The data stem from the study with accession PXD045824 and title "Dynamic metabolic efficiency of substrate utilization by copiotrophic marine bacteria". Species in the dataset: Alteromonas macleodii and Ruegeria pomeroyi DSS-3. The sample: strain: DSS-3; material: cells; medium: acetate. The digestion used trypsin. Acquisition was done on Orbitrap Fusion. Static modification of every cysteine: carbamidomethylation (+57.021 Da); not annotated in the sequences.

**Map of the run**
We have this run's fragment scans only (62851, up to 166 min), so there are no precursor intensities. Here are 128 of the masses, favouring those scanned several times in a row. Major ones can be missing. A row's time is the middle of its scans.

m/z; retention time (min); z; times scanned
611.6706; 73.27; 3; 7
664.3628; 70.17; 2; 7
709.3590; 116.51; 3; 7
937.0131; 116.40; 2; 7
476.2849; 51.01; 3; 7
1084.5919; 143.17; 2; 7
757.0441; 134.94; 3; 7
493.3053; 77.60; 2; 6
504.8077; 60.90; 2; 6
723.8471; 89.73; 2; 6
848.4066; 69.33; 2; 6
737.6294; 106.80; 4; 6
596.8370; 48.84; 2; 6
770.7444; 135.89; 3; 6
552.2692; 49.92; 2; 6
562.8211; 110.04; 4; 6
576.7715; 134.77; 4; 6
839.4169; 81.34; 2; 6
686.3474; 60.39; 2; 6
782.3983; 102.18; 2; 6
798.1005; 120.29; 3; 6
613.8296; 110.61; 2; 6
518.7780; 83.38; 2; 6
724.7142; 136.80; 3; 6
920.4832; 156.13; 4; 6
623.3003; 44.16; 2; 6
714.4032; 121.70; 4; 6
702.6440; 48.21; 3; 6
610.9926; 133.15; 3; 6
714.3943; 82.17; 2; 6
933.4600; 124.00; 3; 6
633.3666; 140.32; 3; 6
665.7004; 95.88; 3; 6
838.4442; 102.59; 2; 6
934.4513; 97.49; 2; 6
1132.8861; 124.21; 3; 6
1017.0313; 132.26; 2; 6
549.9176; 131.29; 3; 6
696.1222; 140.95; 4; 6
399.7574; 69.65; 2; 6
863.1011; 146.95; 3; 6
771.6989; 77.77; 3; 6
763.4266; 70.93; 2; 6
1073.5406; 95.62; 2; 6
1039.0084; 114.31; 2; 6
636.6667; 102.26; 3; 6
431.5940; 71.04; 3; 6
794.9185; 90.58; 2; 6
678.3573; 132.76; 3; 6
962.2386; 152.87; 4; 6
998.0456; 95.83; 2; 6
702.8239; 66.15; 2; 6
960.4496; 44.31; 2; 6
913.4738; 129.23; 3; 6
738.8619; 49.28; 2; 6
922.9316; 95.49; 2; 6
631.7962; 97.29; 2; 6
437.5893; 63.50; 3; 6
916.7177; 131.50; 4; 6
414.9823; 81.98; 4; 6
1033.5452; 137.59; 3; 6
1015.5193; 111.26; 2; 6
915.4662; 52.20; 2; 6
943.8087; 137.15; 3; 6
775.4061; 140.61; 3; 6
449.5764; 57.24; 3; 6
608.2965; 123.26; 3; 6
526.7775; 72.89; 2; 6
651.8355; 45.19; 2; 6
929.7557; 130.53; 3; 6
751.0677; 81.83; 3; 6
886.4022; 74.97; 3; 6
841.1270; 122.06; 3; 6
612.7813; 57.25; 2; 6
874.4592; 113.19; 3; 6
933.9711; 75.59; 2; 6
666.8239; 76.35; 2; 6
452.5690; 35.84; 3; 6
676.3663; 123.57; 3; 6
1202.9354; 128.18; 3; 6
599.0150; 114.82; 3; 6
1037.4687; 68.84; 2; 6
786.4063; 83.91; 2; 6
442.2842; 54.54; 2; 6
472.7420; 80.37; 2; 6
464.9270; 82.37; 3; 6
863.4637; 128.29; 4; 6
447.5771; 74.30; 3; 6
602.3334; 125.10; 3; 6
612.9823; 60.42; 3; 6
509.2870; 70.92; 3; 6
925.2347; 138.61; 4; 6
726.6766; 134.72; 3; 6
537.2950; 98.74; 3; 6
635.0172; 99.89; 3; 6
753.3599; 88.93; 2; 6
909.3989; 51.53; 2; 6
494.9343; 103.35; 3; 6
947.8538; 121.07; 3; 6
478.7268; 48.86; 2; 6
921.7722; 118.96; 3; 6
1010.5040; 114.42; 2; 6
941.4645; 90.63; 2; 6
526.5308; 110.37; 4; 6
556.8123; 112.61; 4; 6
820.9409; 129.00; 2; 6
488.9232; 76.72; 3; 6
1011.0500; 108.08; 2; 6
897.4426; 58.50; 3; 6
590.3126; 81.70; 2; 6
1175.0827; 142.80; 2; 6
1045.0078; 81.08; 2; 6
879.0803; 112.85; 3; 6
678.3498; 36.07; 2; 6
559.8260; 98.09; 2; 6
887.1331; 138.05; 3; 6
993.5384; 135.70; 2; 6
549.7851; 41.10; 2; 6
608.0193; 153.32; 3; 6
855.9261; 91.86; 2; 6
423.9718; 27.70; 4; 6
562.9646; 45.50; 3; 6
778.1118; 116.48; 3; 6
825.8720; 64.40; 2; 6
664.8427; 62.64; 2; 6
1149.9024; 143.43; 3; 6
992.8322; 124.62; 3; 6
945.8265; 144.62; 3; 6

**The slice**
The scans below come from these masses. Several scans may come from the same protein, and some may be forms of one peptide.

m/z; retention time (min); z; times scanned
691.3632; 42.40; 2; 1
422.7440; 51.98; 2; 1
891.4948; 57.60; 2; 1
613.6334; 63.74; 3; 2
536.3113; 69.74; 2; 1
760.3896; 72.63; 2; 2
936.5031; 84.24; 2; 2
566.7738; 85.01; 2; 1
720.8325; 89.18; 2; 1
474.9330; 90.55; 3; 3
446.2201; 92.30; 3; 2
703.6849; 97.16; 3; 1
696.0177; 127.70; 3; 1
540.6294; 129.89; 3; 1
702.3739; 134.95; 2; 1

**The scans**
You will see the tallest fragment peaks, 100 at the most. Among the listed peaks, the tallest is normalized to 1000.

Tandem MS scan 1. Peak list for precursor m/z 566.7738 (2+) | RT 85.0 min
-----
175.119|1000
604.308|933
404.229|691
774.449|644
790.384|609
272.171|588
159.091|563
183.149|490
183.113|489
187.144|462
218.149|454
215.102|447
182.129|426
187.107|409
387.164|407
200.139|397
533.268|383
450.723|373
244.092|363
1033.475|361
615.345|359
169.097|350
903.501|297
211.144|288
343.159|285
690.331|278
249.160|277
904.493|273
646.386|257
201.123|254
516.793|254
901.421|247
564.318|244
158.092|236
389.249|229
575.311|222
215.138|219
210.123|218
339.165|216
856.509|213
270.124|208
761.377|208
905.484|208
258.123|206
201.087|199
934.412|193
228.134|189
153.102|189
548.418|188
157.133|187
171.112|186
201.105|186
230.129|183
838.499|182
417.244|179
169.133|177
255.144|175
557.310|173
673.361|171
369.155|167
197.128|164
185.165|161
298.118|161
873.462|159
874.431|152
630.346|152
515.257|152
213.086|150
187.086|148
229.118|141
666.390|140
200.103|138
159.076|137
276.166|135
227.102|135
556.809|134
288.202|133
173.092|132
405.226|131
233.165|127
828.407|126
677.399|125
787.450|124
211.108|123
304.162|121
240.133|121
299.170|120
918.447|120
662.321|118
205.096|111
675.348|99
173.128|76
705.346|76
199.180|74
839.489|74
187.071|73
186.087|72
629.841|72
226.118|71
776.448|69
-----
Possible sequences:
#1 VDQWAEWAK (99%)
From: Glutathione S-transferase family protein (SPO1343, Q5LTS0)
Ions assigned: 159.091 -> Imm-W | 187.107 -> a2 | 200.139 -> y2-H2O | 201.123 -> y2-NH3 | 215.102 -> b2 | 218.149 -> y2 | 343.159 -> b3 | 369.155 -> internal-WAE-H2O | 387.164 -> internal-WAE | 404.229 -> y3 | 450.723 -> y7-H2O 2+ | 515.257 -> y4-H2O | 533.268 -> y4 | 604.308 -> y5 | 790.384 -> y6 | 901.421 -> y7-NH3 | 918.447 -> y7 | 1033.475 -> y8

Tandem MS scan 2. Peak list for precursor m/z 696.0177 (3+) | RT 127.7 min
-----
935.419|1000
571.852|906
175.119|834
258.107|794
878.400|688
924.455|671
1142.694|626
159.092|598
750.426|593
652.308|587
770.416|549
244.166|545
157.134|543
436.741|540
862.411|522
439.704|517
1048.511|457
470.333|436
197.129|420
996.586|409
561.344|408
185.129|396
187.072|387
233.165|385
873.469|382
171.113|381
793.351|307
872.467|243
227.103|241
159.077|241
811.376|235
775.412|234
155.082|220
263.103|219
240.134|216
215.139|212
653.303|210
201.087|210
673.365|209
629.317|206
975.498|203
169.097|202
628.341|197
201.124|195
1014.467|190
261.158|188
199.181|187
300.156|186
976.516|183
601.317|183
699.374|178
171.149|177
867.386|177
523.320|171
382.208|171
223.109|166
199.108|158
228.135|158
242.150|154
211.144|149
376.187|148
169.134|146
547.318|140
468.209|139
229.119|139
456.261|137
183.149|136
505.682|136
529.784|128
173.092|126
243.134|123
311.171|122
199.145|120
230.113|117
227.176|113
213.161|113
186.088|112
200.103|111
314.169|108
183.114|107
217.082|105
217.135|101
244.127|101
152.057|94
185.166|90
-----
Possible sequences:
#1 TGGPSGPWAILIGPEGGFSER at M+1 (90%)
From: Ribosomal RNA small subunit methyltransferase E (SPO3629, Q5LMD5)
Ions assigned: 159.077 -> b2 | 159.092 -> Imm-W | 175.119 -> y1 | 439.704 -> y8 2+ | 468.209 -> y9 2+ | 629.317 -> y12-NH3 2+ | 652.308 -> y6 | 673.365 -> y13 2+ | 793.351 -> b9-H2O | 811.376 -> b9 | 878.400 -> y8 | 924.455 -> b10 | 935.419 -> y9 | 1048.511 -> y10

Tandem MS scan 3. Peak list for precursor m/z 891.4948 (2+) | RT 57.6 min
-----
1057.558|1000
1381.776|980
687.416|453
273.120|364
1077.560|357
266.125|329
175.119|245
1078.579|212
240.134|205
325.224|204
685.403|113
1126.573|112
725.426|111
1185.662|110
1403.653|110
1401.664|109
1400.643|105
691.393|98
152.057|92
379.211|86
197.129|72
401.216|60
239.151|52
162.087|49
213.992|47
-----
Possible sequences:
#1 SGQKPVKPSADGLLASAR (90%)
From: Proteophosphoglycan (SPO0140, Q5LWU5)
Ions assigned: 175.119 -> y1 | 197.129 -> internal-PV | 273.120 -> b3 | 325.224 -> internal-KPV | 401.216 -> b4 | 687.416 -> y7 | 691.393 -> y14 2+ | 725.426 -> b7 | 1057.558 -> y11 | 1077.560 -> b11-H2O | 1185.662 -> y12 | 1381.776 -> y14

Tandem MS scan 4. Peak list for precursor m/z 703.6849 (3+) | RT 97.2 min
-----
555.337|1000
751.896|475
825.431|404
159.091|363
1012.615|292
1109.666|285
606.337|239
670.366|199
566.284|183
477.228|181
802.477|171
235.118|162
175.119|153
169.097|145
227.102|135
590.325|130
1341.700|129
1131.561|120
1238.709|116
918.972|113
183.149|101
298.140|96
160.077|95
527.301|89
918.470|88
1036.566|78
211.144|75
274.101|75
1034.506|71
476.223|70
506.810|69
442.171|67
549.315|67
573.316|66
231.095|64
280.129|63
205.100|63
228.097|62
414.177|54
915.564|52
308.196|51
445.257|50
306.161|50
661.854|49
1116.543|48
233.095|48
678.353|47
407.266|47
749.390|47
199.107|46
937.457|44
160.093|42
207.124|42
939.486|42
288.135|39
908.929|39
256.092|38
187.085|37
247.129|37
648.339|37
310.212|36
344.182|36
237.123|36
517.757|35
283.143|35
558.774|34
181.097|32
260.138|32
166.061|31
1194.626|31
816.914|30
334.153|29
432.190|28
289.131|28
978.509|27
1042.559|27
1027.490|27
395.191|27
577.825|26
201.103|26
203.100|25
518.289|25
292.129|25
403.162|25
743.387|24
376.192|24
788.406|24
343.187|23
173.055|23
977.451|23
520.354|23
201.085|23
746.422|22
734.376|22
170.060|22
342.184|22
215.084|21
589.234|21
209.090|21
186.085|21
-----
Possible sequences:
#1 DGTWFYQGTPINRPAMVR (98%)
From: Proteophosphoglycan (SPO0140, Q5LWU5)
Ions assigned: 159.091 -> Imm-W | 160.093 -> Imm-W iso1 | 173.055 -> b2 | 175.119 -> y1 | 256.092 -> b3-H2O | 274.101 -> b3 | 442.171 -> b4-H2O | 527.301 -> y9 2+ | 573.316 -> y5 | 577.825 -> y10 2+ | 589.234 -> b5-H2O | 606.337 -> y11 2+ | 661.854 -> y12-NH3 2+ | 670.366 -> y12 2+ | 743.387 -> y13-NH3 2+ | 751.896 -> y13 2+ | 816.914 -> y14-NH3 2+ | 825.431 -> y14 2+ | 918.470 -> y15 2+ | 918.972 -> y15 2+ iso1 | 1036.566 -> y9-NH3
Another precursor seems to contribute: APEPPIVILTSNR, charge 2, m/z 703.90; its peaks: 169.097 -> b2 | 298.140 -> b3 | 376.192 -> y3 | 395.191 -> b4 | 590.325 -> y5 | 802.477 -> y7 | 915.564 -> y8 | 1012.615 -> y9 | 1109.666 -> y10 | 1238.709 -> y11

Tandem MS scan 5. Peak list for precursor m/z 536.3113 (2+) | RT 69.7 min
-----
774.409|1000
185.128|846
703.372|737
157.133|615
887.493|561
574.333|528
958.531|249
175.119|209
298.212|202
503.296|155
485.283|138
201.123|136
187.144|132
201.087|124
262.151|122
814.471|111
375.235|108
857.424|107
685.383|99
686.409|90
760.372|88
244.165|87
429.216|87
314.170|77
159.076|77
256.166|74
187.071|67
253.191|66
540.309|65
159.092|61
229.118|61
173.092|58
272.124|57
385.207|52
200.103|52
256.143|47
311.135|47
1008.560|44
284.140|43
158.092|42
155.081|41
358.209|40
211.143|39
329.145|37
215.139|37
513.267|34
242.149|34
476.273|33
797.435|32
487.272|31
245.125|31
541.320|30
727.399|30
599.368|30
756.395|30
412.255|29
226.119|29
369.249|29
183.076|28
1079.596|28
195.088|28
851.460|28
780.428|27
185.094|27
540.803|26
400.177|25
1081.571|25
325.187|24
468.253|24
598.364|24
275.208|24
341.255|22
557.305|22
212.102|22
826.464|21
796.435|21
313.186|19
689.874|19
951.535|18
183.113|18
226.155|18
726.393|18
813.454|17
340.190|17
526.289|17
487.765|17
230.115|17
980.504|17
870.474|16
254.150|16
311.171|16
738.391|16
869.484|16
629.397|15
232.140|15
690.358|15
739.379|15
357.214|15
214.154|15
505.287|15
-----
Possible sequences:
#1 LALAEAQLSR (99%)
From: Glutathione S-transferase family protein (SPO1343, Q5LTS0)
Ions assigned: 157.133 -> a2 | 158.092 -> y1-NH3 | 173.092 -> internal-AE-CO | 175.119 -> y1 | 183.076 -> internal-AE-H2O | 183.113 -> internal-LS-H2O | 185.128 -> b2 | 200.103 -> internal-AQ | 201.087 -> internal-AE | 201.123 -> internal-LS | 214.154 -> internal-QL-CO | 242.149 -> internal-QL | 245.125 -> y2-NH3 | 256.166 -> internal-ALA | 262.151 -> y2 | 272.124 -> internal-AEA | 298.212 -> b3 | 311.135 -> internal-EAQ-H2O | 313.186 -> internal-AQL | 314.170 -> internal-LAE | 329.145 -> internal-EAQ | 341.255 -> a4 | 358.209 -> y3-NH3 | 369.249 -> b4 | 375.235 -> y3 | 385.207 -> internal-ALAE | 485.283 -> y4-H2O | 503.296 -> y4 | 557.305 -> y5-NH3 | 574.333 -> y5 | 703.372 -> y6 | 756.395 -> y7-H2O | 774.409 -> y7 | 869.484 -> y8-H2O | 870.474 -> y8-NH3 | 887.493 -> y8 | 958.531 -> y9

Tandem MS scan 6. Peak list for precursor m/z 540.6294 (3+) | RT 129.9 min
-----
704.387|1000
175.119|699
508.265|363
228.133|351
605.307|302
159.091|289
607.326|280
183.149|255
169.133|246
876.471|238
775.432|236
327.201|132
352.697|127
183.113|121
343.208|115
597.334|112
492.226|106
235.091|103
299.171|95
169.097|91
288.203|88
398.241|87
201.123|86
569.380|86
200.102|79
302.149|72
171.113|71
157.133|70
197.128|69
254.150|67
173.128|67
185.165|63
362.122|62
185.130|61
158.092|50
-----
Possible sequences:
#1 LNVAQAFTAPVFWR (99%)
From: Glutathione S-transferase family protein (SPO1343, Q5LTS0)
Ions assigned: 158.092 -> y1-NH3 | 159.091 -> Imm-W | 169.097 -> internal-AP | 169.133 -> internal-PV-CO | 171.113 -> internal-VA | 175.119 -> y1 | 197.128 -> internal-PV | 200.102 -> internal-AQ | 228.133 -> b2 | 299.171 -> internal-VAQ | 327.201 -> b3 | 352.697 -> y5 2+ | 398.241 -> b4 | 508.265 -> y3 | 597.334 -> b6 | 607.326 -> y4 | 704.387 -> y5 | 775.432 -> y6 | 876.471 -> y7

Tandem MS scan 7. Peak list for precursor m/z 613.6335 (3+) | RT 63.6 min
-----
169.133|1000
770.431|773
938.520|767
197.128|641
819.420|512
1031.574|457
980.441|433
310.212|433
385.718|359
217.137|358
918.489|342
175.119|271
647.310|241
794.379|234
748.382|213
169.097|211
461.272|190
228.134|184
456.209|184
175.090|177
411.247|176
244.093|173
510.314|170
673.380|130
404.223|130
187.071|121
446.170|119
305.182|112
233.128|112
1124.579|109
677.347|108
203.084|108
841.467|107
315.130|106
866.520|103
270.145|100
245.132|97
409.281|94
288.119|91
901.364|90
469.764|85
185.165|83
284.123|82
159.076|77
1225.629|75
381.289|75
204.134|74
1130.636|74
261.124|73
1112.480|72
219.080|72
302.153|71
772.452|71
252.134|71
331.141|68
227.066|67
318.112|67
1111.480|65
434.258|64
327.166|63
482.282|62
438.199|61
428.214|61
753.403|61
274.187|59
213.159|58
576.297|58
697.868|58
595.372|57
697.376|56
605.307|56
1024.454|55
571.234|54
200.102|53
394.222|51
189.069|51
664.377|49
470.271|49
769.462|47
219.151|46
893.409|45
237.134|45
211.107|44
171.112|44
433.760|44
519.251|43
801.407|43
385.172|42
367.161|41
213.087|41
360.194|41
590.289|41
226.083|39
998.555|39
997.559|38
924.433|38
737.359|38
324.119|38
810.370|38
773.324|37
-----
Possible sequences:
#1 MAQDPATGEPAPYVHVR (99%)
From: Proteophosphoglycan (SPO0140, Q5LWU5)
Ions assigned: 175.090 -> a2 | 175.119 -> y1 | 203.084 -> b2 | 252.134 -> internal-PAT-H2O | 270.145 -> internal-PAT | 274.187 -> y2 | 284.123 -> internal-DPA | 288.119 -> internal-TGE | 315.130 -> internal-AQD | 327.166 -> internal-PATG | 331.141 -> b3 | 360.194 -> internal-PYV | 385.172 -> internal-DPAT | 385.718 -> y6 2+ | 394.222 -> y3-NH3 | 411.247 -> y3 | 446.170 -> b4 | 456.209 -> internal-PATGE | 469.764 -> y8 2+ | 510.314 -> y4 | 673.380 -> y5 | 753.403 -> y6-NH3 | 770.431 -> y6 | 841.467 -> y7 | 901.364 -> b9 | 938.520 -> y8 | 1124.579 -> y10 | 1225.629 -> y11

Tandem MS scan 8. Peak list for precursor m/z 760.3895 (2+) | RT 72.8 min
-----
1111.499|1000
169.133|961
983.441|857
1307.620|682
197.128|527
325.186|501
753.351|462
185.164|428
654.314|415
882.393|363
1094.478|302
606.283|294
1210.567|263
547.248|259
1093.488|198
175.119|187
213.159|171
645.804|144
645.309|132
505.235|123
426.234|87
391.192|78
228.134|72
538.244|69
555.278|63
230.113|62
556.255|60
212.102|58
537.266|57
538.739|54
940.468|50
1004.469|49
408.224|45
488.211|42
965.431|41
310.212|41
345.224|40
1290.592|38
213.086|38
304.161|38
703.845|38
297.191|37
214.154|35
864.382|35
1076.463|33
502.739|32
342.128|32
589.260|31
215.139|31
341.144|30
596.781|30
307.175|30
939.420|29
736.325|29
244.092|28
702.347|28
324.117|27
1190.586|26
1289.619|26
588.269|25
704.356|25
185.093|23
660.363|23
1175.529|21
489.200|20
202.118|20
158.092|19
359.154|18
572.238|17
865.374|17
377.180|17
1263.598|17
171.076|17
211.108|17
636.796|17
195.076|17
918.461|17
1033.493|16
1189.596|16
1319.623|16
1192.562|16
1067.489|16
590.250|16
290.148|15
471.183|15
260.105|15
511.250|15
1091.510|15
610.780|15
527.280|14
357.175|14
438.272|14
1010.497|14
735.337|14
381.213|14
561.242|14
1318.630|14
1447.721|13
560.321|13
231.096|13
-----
Possible sequences:
#1 IVPVQTEFTNSER (99%)
From: Ribosomal RNA small subunit methyltransferase E (SPO3629, Q5LMD5)
Ions assigned: 158.092 -> y1-NH3 | 169.133 -> internal-VP-CO | 175.119 -> y1 | 185.164 -> a2 | 197.128 -> internal-VP | 202.118 -> internal-QT-CO | 212.102 -> internal-QT-H2O | 213.086 -> internal-TE-H2O | 213.159 -> b2 | 228.134 -> internal-VQ | 230.113 -> internal-QT | 231.096 -> internal-TE | 304.161 -> y2 | 310.212 -> b3 | 325.186 -> internal-PVQ | 341.144 -> internal-QTE-H2O | 359.154 -> internal-QTE | 377.180 -> y6 2+ | 391.192 -> y3 | 426.234 -> internal-PVQT | 488.211 -> y4-NH3 | 505.235 -> y4 | 547.248 -> y9-H2O 2+ | 555.278 -> internal-PVQTE | 556.255 -> y9 2+ | 588.269 -> y5-H2O | 589.260 -> y5-NH3 | 596.781 -> y10-H2O 2+ | 606.283 -> y5 | 645.309 -> y11-H2O 2+ | 645.804 -> y11-NH3 2+ | 654.314 -> y11 2+ | 702.347 -> internal-PVQTEF | 703.845 -> y12 2+ | 735.337 -> y6-H2O | 736.325 -> y6-NH3 | 753.351 -> y6 | 864.382 -> y7-H2O | 865.374 -> y7-NH3 | 882.393 -> y7 | 965.431 -> y8-H2O | 983.441 -> y8 | 1093.488 -> y9-H2O | 1094.478 -> y9-NH3 | 1111.499 -> y9 | 1192.562 -> y10-H2O | 1210.567 -> y10 | 1289.619 -> y11-H2O | 1290.592 -> y11-NH3 | 1307.620 -> y11

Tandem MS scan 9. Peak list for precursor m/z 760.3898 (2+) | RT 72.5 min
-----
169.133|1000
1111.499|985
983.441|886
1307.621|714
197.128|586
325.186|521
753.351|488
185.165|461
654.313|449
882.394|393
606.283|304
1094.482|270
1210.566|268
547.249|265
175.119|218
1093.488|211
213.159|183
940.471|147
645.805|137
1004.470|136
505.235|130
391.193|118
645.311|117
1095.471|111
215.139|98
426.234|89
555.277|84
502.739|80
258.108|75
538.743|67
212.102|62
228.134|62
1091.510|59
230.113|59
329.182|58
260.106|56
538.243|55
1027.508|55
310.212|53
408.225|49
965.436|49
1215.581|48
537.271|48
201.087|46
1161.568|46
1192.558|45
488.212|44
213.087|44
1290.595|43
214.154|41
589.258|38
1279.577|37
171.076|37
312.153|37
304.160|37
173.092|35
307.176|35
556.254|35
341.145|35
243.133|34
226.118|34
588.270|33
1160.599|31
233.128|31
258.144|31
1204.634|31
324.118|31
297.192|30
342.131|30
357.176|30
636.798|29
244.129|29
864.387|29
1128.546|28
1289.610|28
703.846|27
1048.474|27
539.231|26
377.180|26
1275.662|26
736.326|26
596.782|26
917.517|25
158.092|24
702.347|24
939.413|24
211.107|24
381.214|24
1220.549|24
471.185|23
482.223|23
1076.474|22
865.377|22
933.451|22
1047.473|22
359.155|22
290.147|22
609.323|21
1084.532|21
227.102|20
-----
The same precursor as scan 8 and at about the same time. Shared peaks include scan 8's y7, y8, y9, y9 2+, y10, y11, y11 2+ and y12 2+.
Possible sequences:
#1 IVPVQTEFTNSER (99%)
From: Ribosomal RNA small subunit methyltransferase E (SPO3629, Q5LMD5)
Ions assigned: 158.092 -> y1-NH3 | 169.133 -> internal-VP-CO | 175.119 -> y1 | 185.165 -> a2 | 197.128 -> internal-VP | 212.102 -> internal-QT-H2O | 213.159 -> b2 | 228.134 -> internal-VQ | 230.113 -> internal-QT | 304.160 -> y2 | 310.212 -> b3 | 325.186 -> internal-PVQ | 329.182 -> internal-VQT | 341.145 -> internal-QTE-H2O | 359.155 -> internal-QTE | 377.180 -> y6 2+ | 391.193 -> y3 | 426.234 -> internal-PVQT | 488.212 -> y4-NH3 | 505.235 -> y4 | 547.249 -> y9-H2O 2+ | 555.277 -> internal-PVQTE | 556.254 -> y9 2+ | 588.270 -> y5-H2O | 589.258 -> y5-NH3 | 596.782 -> y10-H2O 2+ | 606.283 -> y5 | 645.311 -> y11-H2O 2+ | 645.805 -> y11-NH3 2+ | 654.313 -> y11 2+ | 702.347 -> internal-PVQTEF | 703.846 -> y12 2+ | 736.326 -> y6-NH3 | 753.351 -> y6 | 864.387 -> y7-H2O | 882.394 -> y7 | 965.436 -> y8-H2O | 983.441 -> y8 | 1093.488 -> y9-H2O | 1094.482 -> y9-NH3 | 1111.499 -> y9 | 1192.558 -> y10-H2O | 1210.566 -> y10 | 1289.610 -> y11-H2O | 1290.595 -> y11-NH3 | 1307.621 -> y11
Another precursor seems to contribute: AEGVLDADHYGLEK, charge 2, m/z 758.87; its peaks: 201.087 -> b2 | 258.108 -> b3 | 357.176 -> b4 | 609.323 -> y5 | 1047.473 -> y9

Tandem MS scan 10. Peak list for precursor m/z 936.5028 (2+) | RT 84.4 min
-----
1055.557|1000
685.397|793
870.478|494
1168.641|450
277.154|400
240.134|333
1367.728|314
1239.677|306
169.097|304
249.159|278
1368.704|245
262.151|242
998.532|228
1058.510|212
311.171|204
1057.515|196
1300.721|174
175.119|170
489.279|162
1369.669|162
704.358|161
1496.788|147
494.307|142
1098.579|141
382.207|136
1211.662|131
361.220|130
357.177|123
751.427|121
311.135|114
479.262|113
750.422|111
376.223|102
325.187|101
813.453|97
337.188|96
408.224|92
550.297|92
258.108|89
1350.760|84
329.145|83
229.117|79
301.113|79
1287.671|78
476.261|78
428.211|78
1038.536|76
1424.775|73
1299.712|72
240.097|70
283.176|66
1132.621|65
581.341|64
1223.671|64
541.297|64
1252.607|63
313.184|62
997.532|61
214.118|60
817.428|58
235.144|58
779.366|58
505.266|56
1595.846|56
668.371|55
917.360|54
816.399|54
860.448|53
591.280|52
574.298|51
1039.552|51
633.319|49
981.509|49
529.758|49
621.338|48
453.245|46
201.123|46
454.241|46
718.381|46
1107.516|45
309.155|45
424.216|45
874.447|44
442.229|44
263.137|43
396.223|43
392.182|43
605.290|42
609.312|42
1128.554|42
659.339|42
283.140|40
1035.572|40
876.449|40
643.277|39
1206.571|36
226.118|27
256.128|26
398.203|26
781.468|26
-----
Possible sequences:
#1 LYVEQALGQGQPVQVSR (99%)
From: Ribosomal RNA small subunit methyltransferase E (SPO3629, Q5LMD5)
Ions assigned: 175.119 -> y1 | 201.123 -> internal-VE-CO | 226.118 -> internal-QP | 229.117 -> internal-VE | 235.144 -> internal-YV-CO | 240.097 -> internal-EQ-H2O | 249.159 -> a2 | 258.108 -> internal-EQ | 262.151 -> y2 | 263.137 -> internal-YV | 277.154 -> b2 | 283.140 -> internal-GQP | 311.135 -> internal-EQA-H2O | 313.184 -> internal-QAL | 325.187 -> internal-QPV | 329.145 -> internal-EQA | 357.177 -> internal-VEQ | 361.220 -> y3 | 376.223 -> b3 | 382.207 -> internal-GQPV | 392.182 -> internal-YVE | 428.211 -> internal-VEQA | 442.229 -> internal-EQAL | 453.245 -> internal-QPVQ | 489.279 -> y4 | 505.266 -> b4 | 633.319 -> b5 | 668.371 -> y6-NH3 | 685.397 -> y6 | 704.358 -> b6 | 813.453 -> y7 | 870.478 -> y8 | 981.509 -> y9-NH3 | 998.532 -> y9 | 1038.536 -> y10-NH3 | 1055.557 -> y10 | 1168.641 -> y11 | 1239.677 -> y12 | 1367.728 -> y13 | 1496.788 -> y14 | 1595.846 -> y15

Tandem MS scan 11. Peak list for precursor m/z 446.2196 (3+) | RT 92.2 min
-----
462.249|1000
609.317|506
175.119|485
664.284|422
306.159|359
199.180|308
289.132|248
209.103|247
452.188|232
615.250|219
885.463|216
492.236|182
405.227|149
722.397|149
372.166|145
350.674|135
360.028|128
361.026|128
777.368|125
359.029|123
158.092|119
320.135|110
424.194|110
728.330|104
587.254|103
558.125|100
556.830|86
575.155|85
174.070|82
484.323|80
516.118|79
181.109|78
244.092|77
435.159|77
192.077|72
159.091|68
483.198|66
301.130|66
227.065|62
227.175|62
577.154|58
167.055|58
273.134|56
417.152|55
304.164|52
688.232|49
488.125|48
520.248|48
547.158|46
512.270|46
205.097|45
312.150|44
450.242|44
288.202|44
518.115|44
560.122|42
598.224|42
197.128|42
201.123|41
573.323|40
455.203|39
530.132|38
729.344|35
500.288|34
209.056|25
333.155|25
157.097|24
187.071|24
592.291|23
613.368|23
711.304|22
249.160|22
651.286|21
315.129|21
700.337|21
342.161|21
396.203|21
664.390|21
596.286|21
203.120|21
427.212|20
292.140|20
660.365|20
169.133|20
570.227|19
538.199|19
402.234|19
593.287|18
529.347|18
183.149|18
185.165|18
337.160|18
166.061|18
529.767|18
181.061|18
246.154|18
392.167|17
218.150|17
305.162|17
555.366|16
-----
Possible sequences:
#1 DQAHYLFGVMR (99%)
From: Ribosomal RNA small subunit methyltransferase E (SPO3629, Q5LMD5)
Ions assigned: 157.097 -> internal-GV | 158.092 -> y1-NH3 | 175.119 -> y1 | 181.109 -> internal-AH-CO | 203.120 -> y3 2+ | 205.097 -> internal-FG | 209.103 -> internal-AH | 227.065 -> b2-NH3 | 244.092 -> b2 | 273.134 -> internal-HY-CO | 289.132 -> y2-NH3 | 301.130 -> internal-HY | 304.164 -> internal-FGV | 305.162 -> y5 2+ | 306.159 -> y2 | 315.129 -> b3 | 337.160 -> internal-QAH | 372.166 -> internal-AHY | 405.227 -> y3 | 424.194 -> a4 | 435.159 -> b4-NH3 | 452.188 -> b4 | 462.249 -> y4 | 587.254 -> a5 | 592.291 -> y5-NH3 | 598.224 -> b5-NH3 | 609.317 -> y5 | 615.250 -> b5 | 700.337 -> a6 | 711.304 -> b6-NH3 | 722.397 -> y6 | 728.330 -> b6 | 885.463 -> y7

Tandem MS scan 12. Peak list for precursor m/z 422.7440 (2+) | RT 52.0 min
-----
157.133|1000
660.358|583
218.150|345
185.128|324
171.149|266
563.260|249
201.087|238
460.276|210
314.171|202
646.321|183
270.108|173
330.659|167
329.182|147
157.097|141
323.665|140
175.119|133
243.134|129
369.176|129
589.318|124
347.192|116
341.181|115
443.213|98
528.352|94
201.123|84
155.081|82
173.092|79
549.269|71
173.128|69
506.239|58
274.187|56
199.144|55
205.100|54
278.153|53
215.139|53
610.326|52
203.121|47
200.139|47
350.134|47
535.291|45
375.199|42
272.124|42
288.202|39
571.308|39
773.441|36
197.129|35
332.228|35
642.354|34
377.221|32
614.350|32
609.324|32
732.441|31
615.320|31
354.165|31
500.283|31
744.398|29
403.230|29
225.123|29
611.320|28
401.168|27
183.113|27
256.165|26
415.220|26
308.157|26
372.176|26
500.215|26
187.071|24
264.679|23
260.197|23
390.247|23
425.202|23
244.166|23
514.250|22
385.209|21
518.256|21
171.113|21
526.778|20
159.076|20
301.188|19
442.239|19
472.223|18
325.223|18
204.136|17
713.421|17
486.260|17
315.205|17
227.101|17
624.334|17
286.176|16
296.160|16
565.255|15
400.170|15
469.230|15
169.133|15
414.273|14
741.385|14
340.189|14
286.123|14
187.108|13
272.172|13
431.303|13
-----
Possible sequences:
#1 ALAELEAK (99%)
From: Glutathione S-transferase family protein (SPO1343, Q5LTS0)
Ions assigned: 157.133 -> a2 | 173.092 -> internal-AE-CO | 185.128 -> b2 | 200.139 -> y2-H2O | 201.087 -> internal-AE | 201.123 -> y2-NH3 | 215.139 -> internal-EL-CO | 218.150 -> y2 | 225.123 -> internal-EL-H2O | 243.134 -> internal-EL | 256.165 -> b3 | 296.160 -> internal-LAE-H2O | 314.171 -> internal-LAE | 329.182 -> y3-H2O | 347.192 -> y3 | 354.165 -> internal-ELE-H2O | 372.176 -> internal-ELE | 385.209 -> b4 | 443.213 -> internal-AELE | 460.276 -> y4 | 571.308 -> y5-H2O | 589.318 -> y5 | 609.324 -> b6-H2O | 660.358 -> y6 | 773.441 -> y7
Another precursor seems to contribute: MVAELGPK, charge 2, m/z 422.73; its peaks: 244.166 -> y2 | 301.188 -> y3 | 414.273 -> y4 | 614.350 -> y6 | 713.421 -> y7

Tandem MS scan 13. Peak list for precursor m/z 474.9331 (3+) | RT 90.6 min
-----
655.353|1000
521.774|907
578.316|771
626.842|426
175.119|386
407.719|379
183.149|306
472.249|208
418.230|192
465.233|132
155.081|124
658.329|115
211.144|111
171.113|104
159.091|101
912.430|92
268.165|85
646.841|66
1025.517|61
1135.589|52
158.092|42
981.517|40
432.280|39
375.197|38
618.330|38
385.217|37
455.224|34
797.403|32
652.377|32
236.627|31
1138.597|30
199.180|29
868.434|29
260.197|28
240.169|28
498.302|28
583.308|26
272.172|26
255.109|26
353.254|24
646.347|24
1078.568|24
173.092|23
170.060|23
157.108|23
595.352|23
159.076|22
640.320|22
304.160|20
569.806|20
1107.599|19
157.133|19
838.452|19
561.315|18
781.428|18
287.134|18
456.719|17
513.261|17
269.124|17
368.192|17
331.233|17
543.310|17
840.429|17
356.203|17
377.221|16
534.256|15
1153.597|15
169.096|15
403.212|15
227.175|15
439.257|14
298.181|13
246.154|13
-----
Possible sequences:
#1 LGPLLDRWPAER (99%)
From: Ribosomal RNA small subunit methyltransferase E (SPO3629, Q5LMD5)
Ions assigned: 155.081 -> internal-GP | 157.108 -> y1-H2O | 158.092 -> y1-NH3 | 159.091 -> Imm-W | 169.096 -> internal-PA | 171.113 -> b2 | 175.119 -> y1 | 183.149 -> internal-PL-CO | 199.180 -> internal-LL-CO | 211.144 -> internal-PL | 227.175 -> internal-LL | 236.627 -> y4 2+ | 240.169 -> a3 | 268.165 -> b3 | 287.134 -> y2-NH3 | 304.160 -> y2 | 375.197 -> y3 | 385.217 -> internal-LDR | 407.719 -> y6 2+ | 418.230 -> y10 3+ | 439.257 -> internal-PLLD | 455.224 -> y4-NH3 | 456.719 -> y7-NH3 2+ | 465.233 -> y7 2+ | 472.249 -> y4 | 498.302 -> internal-LLDR | 513.261 -> y8-NH3 2+ | 521.774 -> y8 2+ | 569.806 -> y9-NH3 2+ | 578.316 -> y9 2+ | 595.352 -> internal-PLLDR | 618.330 -> y10-NH3 2+ | 626.842 -> y10 2+ | 640.320 -> y5-H2O | 646.347 -> y11-H2O 2+ | 646.841 -> y11-NH3 2+ | 655.353 -> y11 2+ | 658.329 -> y5 | 797.403 -> y6-NH3 | 912.430 -> y7-NH3 | 1025.517 -> y8-NH3 | 1138.597 -> y9-NH3

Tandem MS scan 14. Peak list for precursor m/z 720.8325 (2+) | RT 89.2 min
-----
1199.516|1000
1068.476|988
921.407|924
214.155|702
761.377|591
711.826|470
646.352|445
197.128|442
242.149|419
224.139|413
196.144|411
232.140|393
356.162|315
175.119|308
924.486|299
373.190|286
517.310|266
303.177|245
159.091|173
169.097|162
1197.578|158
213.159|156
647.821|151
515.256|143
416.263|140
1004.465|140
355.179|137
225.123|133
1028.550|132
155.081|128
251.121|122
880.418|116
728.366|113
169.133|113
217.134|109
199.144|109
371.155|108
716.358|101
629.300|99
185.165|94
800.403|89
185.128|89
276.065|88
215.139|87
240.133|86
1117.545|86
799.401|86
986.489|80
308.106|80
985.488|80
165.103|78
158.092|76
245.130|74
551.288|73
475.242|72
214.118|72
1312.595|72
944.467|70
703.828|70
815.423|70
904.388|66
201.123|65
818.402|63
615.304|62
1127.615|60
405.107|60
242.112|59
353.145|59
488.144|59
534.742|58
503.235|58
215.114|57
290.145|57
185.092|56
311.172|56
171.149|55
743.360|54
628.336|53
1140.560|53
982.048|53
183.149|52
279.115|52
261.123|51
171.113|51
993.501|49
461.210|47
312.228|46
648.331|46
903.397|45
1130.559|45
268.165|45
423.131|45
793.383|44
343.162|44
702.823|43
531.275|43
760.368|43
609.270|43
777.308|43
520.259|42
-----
Possible sequences:
#1 QLMFCDETLAGR (99%)
From: Ribosomal RNA small subunit methyltransferase E (SPO3629, Q5LMD5)
Ions assigned: 158.092 -> y1-NH3 | 175.119 -> y1 | 185.128 -> internal-LA | 197.128 -> internal-TL-H2O | 214.155 -> a2 | 215.114 -> y2-NH3 | 215.139 -> internal-TL | 224.139 -> b2-H2O | 225.123 -> b2-NH3 | 232.140 -> y2 | 242.149 -> b2 | 245.130 -> internal-LM | 251.121 -> internal-MF-CO | 276.065 -> internal-CD | 279.115 -> internal-MF | 303.177 -> y3 | 308.106 -> internal-FC | 355.179 -> b3-H2O | 356.162 -> b3-NH3 | 373.190 -> b3 | 405.107 -> internal-CDE | 416.263 -> y4 | 423.131 -> internal-FCD | 461.210 -> y8 2+ | 503.235 -> b4-NH3 | 517.310 -> y5 | 520.259 -> b4 | 534.742 -> y9 2+ | 628.336 -> y6-H2O | 646.352 -> y6 | 711.826 -> parent-H2O 2+ | 743.360 -> y7-H2O | 761.377 -> y7 | 777.308 -> b6-H2O | 903.397 -> y8-H2O | 904.388 -> y8-NH3 | 921.407 -> y8 | 1068.476 -> y9 | 1199.516 -> y10 | 1312.595 -> y11
Another precursor seems to contribute: EIGVETGGSNVQWAVNPADGR, charge 3, m/z 719.35; its peaks: 515.256 -> y5 | 629.300 -> y6 | 728.366 -> y7 | 799.401 -> y8 | 985.488 -> y9

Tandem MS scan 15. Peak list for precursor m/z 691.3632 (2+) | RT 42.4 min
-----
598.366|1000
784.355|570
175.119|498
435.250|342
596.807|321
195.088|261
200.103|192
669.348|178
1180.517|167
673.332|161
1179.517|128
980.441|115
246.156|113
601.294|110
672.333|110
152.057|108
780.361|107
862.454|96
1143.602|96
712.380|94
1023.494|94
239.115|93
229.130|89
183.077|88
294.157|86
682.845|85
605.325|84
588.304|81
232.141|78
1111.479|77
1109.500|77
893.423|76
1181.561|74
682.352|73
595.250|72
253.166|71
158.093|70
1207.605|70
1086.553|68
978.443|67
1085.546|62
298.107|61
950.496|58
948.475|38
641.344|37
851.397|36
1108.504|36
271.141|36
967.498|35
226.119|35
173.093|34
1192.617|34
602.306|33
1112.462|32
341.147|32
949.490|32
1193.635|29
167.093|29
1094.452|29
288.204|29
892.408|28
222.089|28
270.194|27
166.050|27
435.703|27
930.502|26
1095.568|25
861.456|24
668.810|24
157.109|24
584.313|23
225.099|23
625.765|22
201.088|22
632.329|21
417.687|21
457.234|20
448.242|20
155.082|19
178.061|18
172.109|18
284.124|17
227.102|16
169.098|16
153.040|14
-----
Possible sequences:
#1 TAPQDRDPAAIAR (99%)
From: Glutathione S-transferase family protein (SPO1343, Q5LTS0)
Ions assigned: 155.082 -> b2-H2O | 157.109 -> y1-H2O | 158.093 -> y1-NH3 | 169.098 -> internal-AP | 173.093 -> b2 | 175.119 -> y1 | 226.119 -> internal-PQ | 229.130 -> y2-NH3 | 246.156 -> y2 | 284.124 -> internal-DPA | 341.147 -> internal-PQD | 435.250 -> y8 2+ | 596.807 -> y11-NH3 2+ | 598.366 -> y6 | 605.325 -> y11 2+ | 632.329 -> y12-NH3 2+ | 682.352 -> parent-H2O 2+ | 682.845 -> parent-NH3 2+ | 784.355 -> b7 | 967.498 -> y9-NH3 | 1207.605 -> b12

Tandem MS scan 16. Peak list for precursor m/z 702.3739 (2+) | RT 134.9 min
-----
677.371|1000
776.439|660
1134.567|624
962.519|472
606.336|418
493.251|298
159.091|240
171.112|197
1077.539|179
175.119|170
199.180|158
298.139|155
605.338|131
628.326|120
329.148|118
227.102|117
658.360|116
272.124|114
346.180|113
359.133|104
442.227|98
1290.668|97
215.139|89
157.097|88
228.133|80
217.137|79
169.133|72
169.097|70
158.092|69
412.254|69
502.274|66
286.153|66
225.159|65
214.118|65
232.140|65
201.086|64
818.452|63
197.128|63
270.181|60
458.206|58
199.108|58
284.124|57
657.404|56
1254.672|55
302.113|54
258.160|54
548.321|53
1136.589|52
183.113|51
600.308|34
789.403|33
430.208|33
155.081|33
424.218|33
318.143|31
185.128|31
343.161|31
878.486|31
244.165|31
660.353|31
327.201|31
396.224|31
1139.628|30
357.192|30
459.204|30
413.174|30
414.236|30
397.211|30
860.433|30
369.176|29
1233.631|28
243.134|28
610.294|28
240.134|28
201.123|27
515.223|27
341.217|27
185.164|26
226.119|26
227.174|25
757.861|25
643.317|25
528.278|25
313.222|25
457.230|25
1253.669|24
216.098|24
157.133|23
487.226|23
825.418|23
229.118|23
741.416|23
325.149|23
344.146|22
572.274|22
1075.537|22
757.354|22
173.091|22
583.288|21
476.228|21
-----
Possible sequences:
#1 LGVGDWVALFNGR (99%)
From: Ribosomal RNA small subunit methyltransferase E (SPO3629, Q5LMD5)
Ions assigned: 157.097 -> internal-GV | 157.133 -> internal-AL-CO | 158.092 -> y1-NH3 | 159.091 -> Imm-W | 171.112 -> b2 | 175.119 -> y1 | 185.128 -> internal-AL | 214.118 -> internal-GVG | 232.140 -> y2 | 258.160 -> internal-WV-CO | 270.181 -> b3 | 272.124 -> internal-VGD | 286.153 -> internal-WV | 302.113 -> internal-DW | 327.201 -> b4 | 346.180 -> y3 | 357.192 -> internal-WVA | 359.133 -> internal-GDW | 414.236 -> a5 | 424.218 -> b5-H2O | 442.227 -> b5 | 476.228 -> y4-NH3 | 493.251 -> y4 | 606.336 -> y5 | 610.294 -> b6-H2O | 677.371 -> y6 | 776.439 -> y7 | 962.519 -> y8 | 1077.539 -> y9 | 1134.567 -> y10 | 1233.631 -> y11 | 1290.668 -> y12
Another precursor seems to contribute: ILDDISQLMTNAMGVAQGAR, charge 3, m/z 702.02; its peaks: 227.174 -> b2 | 457.230 -> b4 | 502.274 -> y5 | 658.360 -> y7 | 789.403 -> y8 | 860.433 -> y9

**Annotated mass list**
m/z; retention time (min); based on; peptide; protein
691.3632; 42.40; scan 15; TAPQDRDPAAIAR; Glutathione S-transferase family protein (Q5LTS0)
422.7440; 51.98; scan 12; ALAELEAK; Glutathione S-transferase family protein (Q5LTS0)
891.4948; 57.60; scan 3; SGQKPVKPSADGLLASAR; Proteophosphoglycan (Q5LWU5)
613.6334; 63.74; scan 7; MAQDPATGEPAPYVHVR; Proteophosphoglycan (Q5LWU5)
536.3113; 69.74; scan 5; LALAEAQLSR; Glutathione S-transferase family protein (Q5LTS0)
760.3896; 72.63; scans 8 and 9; IVPVQTEFTNSER; Ribosomal RNA small subunit methyltransferase E (Q5LMD5)
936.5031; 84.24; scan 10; LYVEQALGQGQPVQVSR; Ribosomal RNA small subunit methyltransferase E (Q5LMD5)
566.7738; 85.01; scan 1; VDQWAEWAK; Glutathione S-transferase family protein (Q5LTS0)
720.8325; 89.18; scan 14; QLMFCDETLAGR; Ribosomal RNA small subunit methyltransferase E (Q5LMD5)
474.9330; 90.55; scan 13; LGPLLDRWPAER; Ribosomal RNA small subunit methyltransferase E (Q5LMD5)
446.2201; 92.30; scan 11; DQAHYLFGVMR; Ribosomal RNA small subunit methyltransferase E (Q5LMD5)
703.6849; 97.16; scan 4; DGTWFYQGTPINRPAMVR; Proteophosphoglycan (Q5LWU5)
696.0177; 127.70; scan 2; TGGPSGPWAILIGPEGGFSER at M+1; Ribosomal RNA small subunit methyltransferase E (Q5LMD5)
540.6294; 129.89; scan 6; LNVAQAFTAPVFWR; Glutathione S-transferase family protein (Q5LTS0)
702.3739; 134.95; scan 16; LGVGDWVALFNGR; Ribosomal RNA small subunit methyltransferase E (Q5LMD5)

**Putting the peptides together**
- Scans 1, 5, 6, 12 and 15: 5 peptides of Glutathione S-transferase family protein (SPO1343, Q5LTS0). These scans cover residues 94-116 and 120-150 of its 213 residues.
- Scans 2, 8, 9, 10, 11, 13, 14 and 16: 7 peptides of Ribosomal RNA small subunit methyltransferase E (SPO3629, Q5LMD5). These scans cover residues 7-47, 107-119, 150-173 and 190-210 of its 251 residues.
- Scans 3, 4 and 7: 3 peptides of Proteophosphoglycan (SPO0140, Q5LWU5). These scans cover residues 2-19, 47-64 and 131-147 of its 193 residues.